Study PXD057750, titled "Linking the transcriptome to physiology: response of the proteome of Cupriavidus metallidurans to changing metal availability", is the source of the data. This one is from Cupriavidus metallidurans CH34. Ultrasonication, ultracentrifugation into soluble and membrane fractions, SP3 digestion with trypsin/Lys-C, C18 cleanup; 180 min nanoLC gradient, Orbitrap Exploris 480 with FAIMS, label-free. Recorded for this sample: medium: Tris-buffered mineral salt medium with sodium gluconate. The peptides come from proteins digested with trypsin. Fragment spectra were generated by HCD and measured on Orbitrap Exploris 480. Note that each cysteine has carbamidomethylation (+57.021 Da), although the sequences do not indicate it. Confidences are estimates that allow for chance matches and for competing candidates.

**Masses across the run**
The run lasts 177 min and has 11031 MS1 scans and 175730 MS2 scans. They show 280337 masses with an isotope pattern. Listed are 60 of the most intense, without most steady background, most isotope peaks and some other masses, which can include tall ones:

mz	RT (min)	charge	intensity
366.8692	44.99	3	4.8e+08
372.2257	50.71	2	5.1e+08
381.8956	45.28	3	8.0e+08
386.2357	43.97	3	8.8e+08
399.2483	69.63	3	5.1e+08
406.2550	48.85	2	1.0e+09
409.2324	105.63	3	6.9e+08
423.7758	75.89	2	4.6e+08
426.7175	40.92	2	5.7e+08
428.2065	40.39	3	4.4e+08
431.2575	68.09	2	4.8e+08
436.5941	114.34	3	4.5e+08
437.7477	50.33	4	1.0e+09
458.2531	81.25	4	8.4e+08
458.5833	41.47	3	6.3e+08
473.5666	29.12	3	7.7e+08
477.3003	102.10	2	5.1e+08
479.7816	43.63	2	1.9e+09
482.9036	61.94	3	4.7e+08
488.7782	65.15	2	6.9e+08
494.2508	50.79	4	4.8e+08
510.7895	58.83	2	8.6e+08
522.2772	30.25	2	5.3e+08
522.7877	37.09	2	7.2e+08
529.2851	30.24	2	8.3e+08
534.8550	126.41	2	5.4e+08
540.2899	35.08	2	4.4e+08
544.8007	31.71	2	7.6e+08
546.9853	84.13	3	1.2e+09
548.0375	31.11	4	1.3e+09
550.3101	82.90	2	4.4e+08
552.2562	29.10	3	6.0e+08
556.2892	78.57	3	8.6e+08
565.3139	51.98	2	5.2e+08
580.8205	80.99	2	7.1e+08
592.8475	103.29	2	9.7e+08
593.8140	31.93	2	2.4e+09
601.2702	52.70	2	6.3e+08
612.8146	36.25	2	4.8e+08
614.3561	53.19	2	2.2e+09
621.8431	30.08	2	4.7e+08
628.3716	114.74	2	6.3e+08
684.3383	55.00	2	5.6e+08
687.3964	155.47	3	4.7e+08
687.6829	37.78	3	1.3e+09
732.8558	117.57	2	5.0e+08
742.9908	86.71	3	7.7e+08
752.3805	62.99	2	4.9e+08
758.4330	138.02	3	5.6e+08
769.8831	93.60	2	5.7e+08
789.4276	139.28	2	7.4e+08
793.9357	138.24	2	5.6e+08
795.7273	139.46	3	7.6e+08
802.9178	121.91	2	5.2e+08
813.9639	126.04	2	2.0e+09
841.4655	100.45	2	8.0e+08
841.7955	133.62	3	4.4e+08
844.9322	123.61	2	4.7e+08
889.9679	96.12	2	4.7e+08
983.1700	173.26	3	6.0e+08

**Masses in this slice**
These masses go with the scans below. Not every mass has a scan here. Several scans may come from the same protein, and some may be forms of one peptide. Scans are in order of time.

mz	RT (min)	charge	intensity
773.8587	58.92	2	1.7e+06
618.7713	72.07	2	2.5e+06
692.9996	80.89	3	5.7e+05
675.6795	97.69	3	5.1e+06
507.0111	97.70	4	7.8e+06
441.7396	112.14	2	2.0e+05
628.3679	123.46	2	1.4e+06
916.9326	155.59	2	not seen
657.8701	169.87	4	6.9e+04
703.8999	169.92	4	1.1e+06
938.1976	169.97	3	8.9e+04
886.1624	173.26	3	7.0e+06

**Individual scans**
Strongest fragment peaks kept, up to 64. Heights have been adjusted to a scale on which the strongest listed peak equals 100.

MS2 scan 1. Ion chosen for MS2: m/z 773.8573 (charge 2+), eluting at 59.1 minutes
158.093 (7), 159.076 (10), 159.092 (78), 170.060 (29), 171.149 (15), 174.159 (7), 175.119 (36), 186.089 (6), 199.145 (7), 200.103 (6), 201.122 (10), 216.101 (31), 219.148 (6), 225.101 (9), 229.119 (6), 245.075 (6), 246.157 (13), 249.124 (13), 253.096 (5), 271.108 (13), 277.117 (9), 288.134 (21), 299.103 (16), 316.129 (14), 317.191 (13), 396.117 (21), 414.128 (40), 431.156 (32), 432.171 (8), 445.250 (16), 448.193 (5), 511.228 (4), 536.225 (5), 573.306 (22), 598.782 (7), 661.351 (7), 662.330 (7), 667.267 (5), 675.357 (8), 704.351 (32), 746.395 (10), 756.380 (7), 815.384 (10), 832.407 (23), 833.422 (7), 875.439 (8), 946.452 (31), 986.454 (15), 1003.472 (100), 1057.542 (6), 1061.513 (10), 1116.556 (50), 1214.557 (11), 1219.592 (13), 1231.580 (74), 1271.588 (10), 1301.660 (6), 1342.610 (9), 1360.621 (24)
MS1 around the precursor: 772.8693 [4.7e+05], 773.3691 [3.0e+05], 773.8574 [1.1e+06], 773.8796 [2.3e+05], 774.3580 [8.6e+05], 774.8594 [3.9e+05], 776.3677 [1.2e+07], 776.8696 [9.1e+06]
Best match: WEDLGNQMQQAAR
Probability: 99%
Other candidates: none close
Assigned peaks:
y1+ +R 175.12
y2+ +A 246.16
y3+ +A 317.19
y4+ +Q 445.25
y5+ +Q 573.31
y6+ +M 704.35
y7+ +Q 832.41
y8+ +N 946.45
y9+ +G 1003.47
y10+ +L 1116.56
y11+ +D 1231.58
y12+ +E 1360.62
b2+ +WE 316.13
b3+ +D 431.16
y1-NH3+ 158.09
y7-NH3+ 815.38
y9-NH3+ 986.45
y11-NH3+ 1214.56
y12-H2O+ 1342.61
a2+ 288.13
QA internal 200.10
DL-CO internal 201.12
DL internal 229.12
ED internal 245.08
immonium W 159.09

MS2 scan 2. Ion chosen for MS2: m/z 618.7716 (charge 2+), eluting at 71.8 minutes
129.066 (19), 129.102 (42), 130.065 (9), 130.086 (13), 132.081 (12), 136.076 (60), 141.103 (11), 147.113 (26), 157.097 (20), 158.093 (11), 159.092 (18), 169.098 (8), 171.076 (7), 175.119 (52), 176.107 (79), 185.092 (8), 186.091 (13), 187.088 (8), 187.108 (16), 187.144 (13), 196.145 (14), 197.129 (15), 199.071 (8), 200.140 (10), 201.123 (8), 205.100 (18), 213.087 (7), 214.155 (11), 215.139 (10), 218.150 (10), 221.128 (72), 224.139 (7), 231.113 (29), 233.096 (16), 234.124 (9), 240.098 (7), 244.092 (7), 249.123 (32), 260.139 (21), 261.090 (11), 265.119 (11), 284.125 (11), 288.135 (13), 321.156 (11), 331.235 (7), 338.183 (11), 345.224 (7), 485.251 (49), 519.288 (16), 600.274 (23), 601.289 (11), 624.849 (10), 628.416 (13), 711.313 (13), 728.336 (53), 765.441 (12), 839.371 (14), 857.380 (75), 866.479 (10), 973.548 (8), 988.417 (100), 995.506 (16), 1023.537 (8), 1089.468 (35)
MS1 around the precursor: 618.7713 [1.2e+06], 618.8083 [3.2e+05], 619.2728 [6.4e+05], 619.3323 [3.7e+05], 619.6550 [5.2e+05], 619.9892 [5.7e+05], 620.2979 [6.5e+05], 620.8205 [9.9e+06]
Best match: FTMEQDFYR
Probability: 99%
Other candidates: none close
Assigned peaks:
y1+ +R 175.12
y2+ +Y 338.18
y3+ +F 485.25
y4+ +D 600.27
y5+ +Q 728.34
y6+ +E 857.38
y7+ +M 988.42
y8+ +T 1089.47
b2+ +FT 249.12
y1-NH3+ 158.09
y2-NH3+ 321.16
y5-NH3+ 711.31
y6-H2O+ 839.37
b2-H2O+ 231.11
a2+ 221.13
TM-CO internal 205.10
TM internal 233.10
QD internal 244.09
ME internal 261.09
immonium Y 136.08

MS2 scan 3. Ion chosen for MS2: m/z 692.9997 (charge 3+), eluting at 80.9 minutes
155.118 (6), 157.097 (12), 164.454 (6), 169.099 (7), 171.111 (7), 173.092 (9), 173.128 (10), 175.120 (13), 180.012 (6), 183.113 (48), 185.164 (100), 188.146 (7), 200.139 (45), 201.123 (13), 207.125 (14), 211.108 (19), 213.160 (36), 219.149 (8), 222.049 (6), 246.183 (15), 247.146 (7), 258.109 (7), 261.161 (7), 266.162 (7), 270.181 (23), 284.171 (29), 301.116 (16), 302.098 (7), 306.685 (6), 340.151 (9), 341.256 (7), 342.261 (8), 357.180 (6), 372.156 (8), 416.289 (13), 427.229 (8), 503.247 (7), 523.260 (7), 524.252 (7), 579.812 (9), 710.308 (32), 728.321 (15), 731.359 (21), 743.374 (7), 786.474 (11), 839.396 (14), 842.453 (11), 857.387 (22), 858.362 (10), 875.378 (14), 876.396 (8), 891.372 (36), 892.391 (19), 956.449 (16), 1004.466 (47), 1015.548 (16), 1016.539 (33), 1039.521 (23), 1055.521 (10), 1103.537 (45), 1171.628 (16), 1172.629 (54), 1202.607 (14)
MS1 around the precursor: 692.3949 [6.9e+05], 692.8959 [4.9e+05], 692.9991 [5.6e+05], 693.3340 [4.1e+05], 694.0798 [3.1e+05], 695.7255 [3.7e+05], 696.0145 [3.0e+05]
Best match: QVEAGGADFVVLCTNTMHK
Probability: 90%
Other candidates: none close
Assigned peaks:
y2+ +HK 284.17
y6+ 731.36
y7+ +C 891.37
y8+ +L 1004.47
y9+ +V 1103.54
y10+ +V 1202.61
b3+ +QVE 357.18
b8+ 728.32
b9+ +F 875.38
y2-H2O+ 266.16
b2-NH3+ 211.11
b3-NH3+ 340.15
b6-H2O+ 524.25
b8-H2O+ 710.31
b9-H2O+ 857.39
b9-NH3+ 858.36
b10-H2O+ 956.45
b11-H2O+ 1055.52
a2+ 200.14
EAG internal 258.11
GGAD internal 301.12

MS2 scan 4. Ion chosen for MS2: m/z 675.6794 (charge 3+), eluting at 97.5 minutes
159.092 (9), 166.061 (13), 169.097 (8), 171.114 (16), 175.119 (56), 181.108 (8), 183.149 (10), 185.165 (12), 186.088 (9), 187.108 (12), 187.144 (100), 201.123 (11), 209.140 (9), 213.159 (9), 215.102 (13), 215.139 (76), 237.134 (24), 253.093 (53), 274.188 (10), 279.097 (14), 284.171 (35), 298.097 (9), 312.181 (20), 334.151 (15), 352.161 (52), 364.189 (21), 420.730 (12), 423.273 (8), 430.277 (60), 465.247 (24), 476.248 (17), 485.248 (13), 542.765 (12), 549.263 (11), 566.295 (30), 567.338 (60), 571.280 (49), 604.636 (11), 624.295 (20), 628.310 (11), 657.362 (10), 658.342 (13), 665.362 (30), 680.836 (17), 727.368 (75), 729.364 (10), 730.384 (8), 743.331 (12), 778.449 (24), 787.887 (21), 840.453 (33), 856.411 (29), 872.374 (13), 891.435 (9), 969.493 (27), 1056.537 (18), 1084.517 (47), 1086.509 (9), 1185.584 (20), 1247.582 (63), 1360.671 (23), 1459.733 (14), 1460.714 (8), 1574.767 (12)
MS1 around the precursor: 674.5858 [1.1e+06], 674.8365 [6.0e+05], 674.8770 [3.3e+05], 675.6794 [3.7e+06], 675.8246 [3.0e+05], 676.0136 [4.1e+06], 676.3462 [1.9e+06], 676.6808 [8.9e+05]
Best match: TLVHDVIYDELCHGVVR
Probability: 99%
Other candidates: none close
Assigned peaks:
y1+ +R 175.12
y2+ +V 274.19
y4+ +GV 430.28
y5+ +H 567.34
y5++ 284.17
y6+ +C 727.37
y6++ 364.19
y7+ +L 840.45
y7++ 420.73
y8+ +E 969.49
y8++ 485.25
y9+ +D 1084.52
y9++ 542.77
y10+ +Y 1247.58
y10++ 624.30
y11+ +I 1360.67
y11++ 680.84
y12+ +V 1459.73
y13+ +D 1574.77
y13++ 787.89
y14++ +H 856.41
y14+++ 571.28
b2+ +TL 215.14
b5+ +VHD 566.30
b6+ +V 665.36
b7+ +I 778.45
b9+ +YD 1056.54
b10+ +E 1185.58
y8-H2O++ 476.25
a2+ 187.14
LV-CO internal 185.17
DV-CO internal 187.11
VH-CO internal 209.14
LV internal 213.16
DV internal 215.10
VH internal 237.13
HD internal 253.09
YD internal 279.10
CH internal 298.10
VHD internal 352.16
LVHD internal 465.25

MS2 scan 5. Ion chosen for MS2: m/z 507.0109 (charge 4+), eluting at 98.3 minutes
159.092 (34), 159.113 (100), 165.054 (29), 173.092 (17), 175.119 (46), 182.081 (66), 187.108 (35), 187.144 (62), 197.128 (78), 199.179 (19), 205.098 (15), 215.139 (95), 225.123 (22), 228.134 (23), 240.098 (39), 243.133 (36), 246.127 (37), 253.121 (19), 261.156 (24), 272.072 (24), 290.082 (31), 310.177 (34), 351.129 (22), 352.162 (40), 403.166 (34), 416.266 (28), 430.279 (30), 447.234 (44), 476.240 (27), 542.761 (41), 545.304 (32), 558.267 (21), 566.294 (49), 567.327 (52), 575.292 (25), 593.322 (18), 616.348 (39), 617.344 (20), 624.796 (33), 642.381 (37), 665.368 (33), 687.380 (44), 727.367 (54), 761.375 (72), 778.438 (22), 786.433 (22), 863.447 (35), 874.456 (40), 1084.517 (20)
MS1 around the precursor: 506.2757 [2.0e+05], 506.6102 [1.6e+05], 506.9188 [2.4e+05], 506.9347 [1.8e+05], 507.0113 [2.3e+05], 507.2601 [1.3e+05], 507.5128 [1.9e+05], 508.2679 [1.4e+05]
The same neutral mass as scan 4, at another charge. Shared peaks include that scan's b6+, b7+, y1+, y4+, y5+, y6+, y9+ and y9++.
Best match: TLVHDVIYDELCHGVVR
Probability: 99%
Other candidates: none close
Assigned peaks:
y1+ +R 175.12
y4+ +GVV 430.28
y5+ +H 567.33
y6+ +C 727.37
y9+ +DEL 1084.52
y9++ 542.76
b2+ +TL 215.14
b5+ +VHD 566.29
b6+ +V 665.37
b7+ +I 778.44
y8-H2O++ 476.24
b2-H2O+ 197.13
a2+ 187.14
VHD internal 352.16
ELC internal 403.17

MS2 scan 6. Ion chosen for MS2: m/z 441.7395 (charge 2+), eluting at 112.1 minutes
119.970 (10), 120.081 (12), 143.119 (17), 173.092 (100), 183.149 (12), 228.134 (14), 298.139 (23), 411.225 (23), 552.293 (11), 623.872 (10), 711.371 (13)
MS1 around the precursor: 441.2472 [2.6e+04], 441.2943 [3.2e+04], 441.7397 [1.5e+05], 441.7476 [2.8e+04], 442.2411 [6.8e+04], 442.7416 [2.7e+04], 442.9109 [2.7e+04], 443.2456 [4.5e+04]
Best match: WPEALLPG
Probability: 55%
Other candidates: anything else (45%)
Assigned peaks:
y2+ +PG 173.09
PEA internal 298.14
PEAL internal 411.23

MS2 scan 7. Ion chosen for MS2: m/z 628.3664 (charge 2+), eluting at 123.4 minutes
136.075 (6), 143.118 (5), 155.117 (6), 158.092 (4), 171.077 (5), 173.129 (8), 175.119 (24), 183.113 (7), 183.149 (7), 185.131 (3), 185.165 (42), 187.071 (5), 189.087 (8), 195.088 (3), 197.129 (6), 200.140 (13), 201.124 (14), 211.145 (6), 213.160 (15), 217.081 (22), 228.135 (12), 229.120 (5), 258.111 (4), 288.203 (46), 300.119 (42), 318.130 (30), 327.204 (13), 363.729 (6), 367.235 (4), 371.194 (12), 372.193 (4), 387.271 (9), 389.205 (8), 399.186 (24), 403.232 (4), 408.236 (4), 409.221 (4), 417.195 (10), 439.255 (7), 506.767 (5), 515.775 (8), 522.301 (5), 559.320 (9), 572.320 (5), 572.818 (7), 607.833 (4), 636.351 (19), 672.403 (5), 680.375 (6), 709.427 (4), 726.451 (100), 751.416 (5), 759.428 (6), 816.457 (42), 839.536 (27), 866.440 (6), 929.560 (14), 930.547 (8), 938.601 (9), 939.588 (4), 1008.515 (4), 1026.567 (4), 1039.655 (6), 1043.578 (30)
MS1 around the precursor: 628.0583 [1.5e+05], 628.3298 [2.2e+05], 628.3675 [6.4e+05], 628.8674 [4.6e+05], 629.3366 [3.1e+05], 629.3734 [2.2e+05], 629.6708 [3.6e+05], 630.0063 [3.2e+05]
Best match: unassigned
Some peaks fit a peptide that may have been co-isolated: VINLGSLGDIVR/2 at m/z 628.37, with y1+ 175.12, b2+ 213.16, b3+ 327.20, y3+ 387.27, y5+ 559.32, y6+ 672.40, y8+ 816.46, y10+ 1043.58

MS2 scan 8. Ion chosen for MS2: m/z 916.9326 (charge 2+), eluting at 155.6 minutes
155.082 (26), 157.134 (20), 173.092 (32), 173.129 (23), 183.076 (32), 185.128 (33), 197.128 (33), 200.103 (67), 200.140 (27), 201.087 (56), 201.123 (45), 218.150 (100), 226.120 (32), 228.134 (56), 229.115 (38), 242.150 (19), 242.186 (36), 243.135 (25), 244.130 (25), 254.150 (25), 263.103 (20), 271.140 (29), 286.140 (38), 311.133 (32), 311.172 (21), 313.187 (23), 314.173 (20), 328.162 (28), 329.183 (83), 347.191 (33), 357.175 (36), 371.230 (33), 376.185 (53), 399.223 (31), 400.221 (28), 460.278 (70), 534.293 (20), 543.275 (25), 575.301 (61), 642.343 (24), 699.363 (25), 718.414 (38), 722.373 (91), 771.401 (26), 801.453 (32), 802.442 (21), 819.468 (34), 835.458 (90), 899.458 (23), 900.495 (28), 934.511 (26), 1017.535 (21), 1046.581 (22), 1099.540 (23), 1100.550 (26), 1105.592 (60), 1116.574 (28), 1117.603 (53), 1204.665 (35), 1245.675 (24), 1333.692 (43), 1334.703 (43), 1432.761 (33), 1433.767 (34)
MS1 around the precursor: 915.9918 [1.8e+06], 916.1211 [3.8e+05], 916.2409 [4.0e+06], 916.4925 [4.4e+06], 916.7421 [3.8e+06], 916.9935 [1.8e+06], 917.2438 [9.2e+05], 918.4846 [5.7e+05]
Best match: none found
Some peaks fit a peptide that may have been co-isolated: LKEIYATVQAQLAEAGVEADKVEVGNVLFDLEAK/4 at m/z 915.99, with y2+ 218.15, b2+ 242.19, y3+ 347.19, b3+ 371.23, y4+ 460.28, y5+ 575.30, b6+ 718.41, y6+ 722.37, y7+ 835.46, b9+ 1046.58, y10+ 1105.59, y11+ 1204.67, y12+ 1333.69, y13+ 1432.76

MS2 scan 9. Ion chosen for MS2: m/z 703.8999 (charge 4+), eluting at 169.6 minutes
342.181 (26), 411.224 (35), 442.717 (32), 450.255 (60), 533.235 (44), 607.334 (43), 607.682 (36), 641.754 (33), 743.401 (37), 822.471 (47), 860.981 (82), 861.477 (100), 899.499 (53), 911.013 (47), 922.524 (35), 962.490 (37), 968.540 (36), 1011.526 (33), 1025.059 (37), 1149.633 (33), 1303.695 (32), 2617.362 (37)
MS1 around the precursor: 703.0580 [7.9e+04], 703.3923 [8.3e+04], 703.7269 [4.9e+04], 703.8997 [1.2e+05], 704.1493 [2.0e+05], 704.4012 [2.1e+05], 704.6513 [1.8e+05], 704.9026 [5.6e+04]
Best match: LAPAIEAVLDVPFLHIVDPTADALRR
Probability: 60%
Other candidates: anything else (40%)
Assigned peaks:
y8+ 899.50
y8++ 450.26
y15++ 860.98
y16+++ +V 607.33
b22++ 1149.63
PAIE internal 411.22
y15++ isotope 861.48

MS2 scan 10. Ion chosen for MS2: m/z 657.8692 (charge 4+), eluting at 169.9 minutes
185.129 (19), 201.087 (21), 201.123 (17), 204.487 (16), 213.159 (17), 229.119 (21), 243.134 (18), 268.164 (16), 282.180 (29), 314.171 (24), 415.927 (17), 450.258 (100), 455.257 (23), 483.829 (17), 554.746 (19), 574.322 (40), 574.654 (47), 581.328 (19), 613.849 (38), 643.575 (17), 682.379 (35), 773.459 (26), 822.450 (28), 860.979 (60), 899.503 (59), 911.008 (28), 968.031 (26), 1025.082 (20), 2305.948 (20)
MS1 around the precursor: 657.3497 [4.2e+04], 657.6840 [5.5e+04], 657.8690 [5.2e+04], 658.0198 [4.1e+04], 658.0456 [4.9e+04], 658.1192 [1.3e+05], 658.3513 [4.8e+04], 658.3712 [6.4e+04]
Best match: PAIEAVLDVPFLHIVDPTADALRR
Probability: 90%
Other candidates: none close
Assigned peaks:
y8+ 899.50
y8++ 450.26
y11++ +IVD 613.85
y12++ +H 682.38
y12+++ 455.26
y15++ +PFL 860.98
y15+++ 574.32
y17++ +DV 968.03
b3+ +PAI 282.18
b6+ +EAV 581.33
AI internal 185.13
EA internal 201.09
LD-CO internal 201.12
VL internal 213.16
LD internal 229.12
IE internal 243.13
AIE internal 314.17
y15+++ isotope 574.65

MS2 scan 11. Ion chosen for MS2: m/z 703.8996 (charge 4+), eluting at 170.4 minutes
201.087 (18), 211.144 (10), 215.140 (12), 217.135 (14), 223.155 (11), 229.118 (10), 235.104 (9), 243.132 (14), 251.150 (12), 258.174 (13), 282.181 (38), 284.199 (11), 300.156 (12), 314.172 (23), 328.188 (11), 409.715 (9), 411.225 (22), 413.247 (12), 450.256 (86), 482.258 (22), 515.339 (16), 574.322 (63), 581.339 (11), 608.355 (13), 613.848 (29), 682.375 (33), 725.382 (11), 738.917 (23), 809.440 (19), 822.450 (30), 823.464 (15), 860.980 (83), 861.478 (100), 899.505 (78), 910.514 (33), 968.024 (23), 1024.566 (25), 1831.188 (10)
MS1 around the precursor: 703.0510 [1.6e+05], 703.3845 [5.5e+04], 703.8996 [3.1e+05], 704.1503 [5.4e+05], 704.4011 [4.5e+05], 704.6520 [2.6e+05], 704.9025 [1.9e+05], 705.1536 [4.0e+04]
Compared with scan 10, the neutral mass is about 184.12 Da heavier. The peaks in common include scan 10's y8+, y8++, y11++, y12++, y15++, y15+++ and y17++.
Best match: LAPAIEAVLDVPFLHIVDPTADALRR
Probability: 90%
Other candidates: none close
Assigned peaks:
y4+ 515.34
y4++ 258.17
y8+ 899.51
y8++ 450.26
y11++ +IVD 613.85
y12++ +H 682.38
y13++ +L 738.92
y15++ +PF 860.98
y15+++ 574.32
y16++ +V 910.51
y17++ +D 968.02
y18++ +L 1024.57
b3+ +LAP 282.18
EA internal 201.09
IE-CO internal 215.14
LH-CO internal 223.16
LD internal 229.12
IE internal 243.13
LH internal 251.15
AVL internal 284.20
EAV internal 300.16
AIE internal 314.17
VLD internal 328.19
PAIE internal 411.23
PAIEA internal 482.26
PFLHI internal 608.36
y15++ isotope 861.48

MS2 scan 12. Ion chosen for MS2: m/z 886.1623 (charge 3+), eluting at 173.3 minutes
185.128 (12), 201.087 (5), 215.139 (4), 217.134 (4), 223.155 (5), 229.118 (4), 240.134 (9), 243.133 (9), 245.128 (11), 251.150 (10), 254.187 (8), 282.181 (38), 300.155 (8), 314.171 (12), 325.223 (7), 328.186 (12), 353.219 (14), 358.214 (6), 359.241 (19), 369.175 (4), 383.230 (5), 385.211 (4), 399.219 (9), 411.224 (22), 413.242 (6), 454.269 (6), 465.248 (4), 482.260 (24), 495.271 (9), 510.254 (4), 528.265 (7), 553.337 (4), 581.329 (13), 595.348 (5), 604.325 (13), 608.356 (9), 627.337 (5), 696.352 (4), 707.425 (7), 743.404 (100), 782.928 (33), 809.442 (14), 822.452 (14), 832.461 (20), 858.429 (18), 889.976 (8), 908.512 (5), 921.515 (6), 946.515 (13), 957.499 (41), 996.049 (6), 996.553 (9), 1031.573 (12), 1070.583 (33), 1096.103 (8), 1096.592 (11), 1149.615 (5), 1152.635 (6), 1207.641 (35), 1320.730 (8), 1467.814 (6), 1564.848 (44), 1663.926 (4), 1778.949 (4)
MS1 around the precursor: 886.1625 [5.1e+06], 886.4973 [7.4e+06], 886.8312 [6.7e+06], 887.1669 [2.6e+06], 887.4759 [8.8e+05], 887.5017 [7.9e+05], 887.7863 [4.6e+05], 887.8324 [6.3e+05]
Against scan 11, the neutral mass is about 156.10 Da lighter. The peaks in common include that scan's b3+. Shifted by that mass, divided by the ion's charge: that scan's y4+ to 359.24 (y3+ here), y8+ to 743.40 (y7+ here), y12++ to 604.33 (y11++ here), y15++ to 782.93 (y14++ here), y16++ to 832.46 (y15++ here).
Best match: LAPAIEAVLDVPFLHIVDPTADALR
Probability: 99%
Other candidates: none close
Assigned peaks:
y3+ +ALR 359.24
y7+ 743.40
y8+ +D 858.43
y9+ +V 957.50
y10+ +I 1070.58
y11+ +H 1207.64
y11++ 604.33
y12+ +L 1320.73
y14+ +PF 1564.85
y14++ 782.93
y15+ +V 1663.93
y15++ 832.46
y16+ +D 1778.95
y16++ 889.98
y17++ +L 946.52
y18++ +V 996.05
y19++ +A 1031.57
y20++ +E 1096.10
y21++ +I 1152.64
b2+ +LA 185.13
b3+ +P 282.18
b4+ +A 353.22
b6+ +IE 595.35
b22++ 1149.62
a3+ 254.19
a4+ 325.22
EA internal 201.09
IE-CO internal 215.14
PF-CO internal 217.13
LH-CO internal 223.16
LD internal 229.12
APA internal 240.13
IE internal 243.13
PF internal 245.13
LH internal 251.15
EAV internal 300.16
AIE internal 314.17
VLD internal 328.19
PFL internal 358.21
AIEA internal 385.21
PAIE internal 411.22
IEAV internal 413.24
HIVD internal 465.25
PAIEA internal 482.26
PFLH internal 495.27
PAIEAV internal 581.33
PFLHI internal 608.36
PFLHIV internal 707.43
y18++ isotope 996.55

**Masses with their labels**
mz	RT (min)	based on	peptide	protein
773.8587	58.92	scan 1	WEDLGNQMQQAAR	Aspartate racemase (Q1LG55)
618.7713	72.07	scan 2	FTMEQDFYR	Aspartate racemase (Q1LG55)
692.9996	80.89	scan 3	QVEAGGADFVVLCTNTMHK	Aspartate racemase (Q1LG55)
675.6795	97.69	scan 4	TLVHDVIYDELCHGVVR	Aspartate racemase (Q1LG55)
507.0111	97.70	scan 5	TLVHDVIYDELCHGVVR	Aspartate racemase (Q1LG55)
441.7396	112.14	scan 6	WPEALLPG (uncertain)	Aspartate racemase (Q1LG55), if the peptide is right
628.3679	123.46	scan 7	unknown	-
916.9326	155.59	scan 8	unknown	-
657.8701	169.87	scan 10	PAIEAVLDVPFLHIVDPTADALRR	Aspartate racemase (Q1LG55)
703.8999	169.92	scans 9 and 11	LAPAIEAVLDVPFLHIVDPTADALRR	Aspartate racemase (Q1LG55)
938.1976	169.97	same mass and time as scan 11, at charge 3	LAPAIEAVLDVPFLHIVDPTADALRR	Aspartate racemase (Q1LG55)
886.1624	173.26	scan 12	LAPAIEAVLDVPFLHIVDPTADALR	Aspartate racemase (Q1LG55)

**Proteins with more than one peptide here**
- Scans 1, 2, 3, 4, 5, 10, 11 and 12: 7 peptides of Aspartate racemase (Rmet_4003, Q1LG55). These scans cover residues 57-114, 127-135 and 155-171 of its 242 residues. Scans 6 and 9 may belong here too.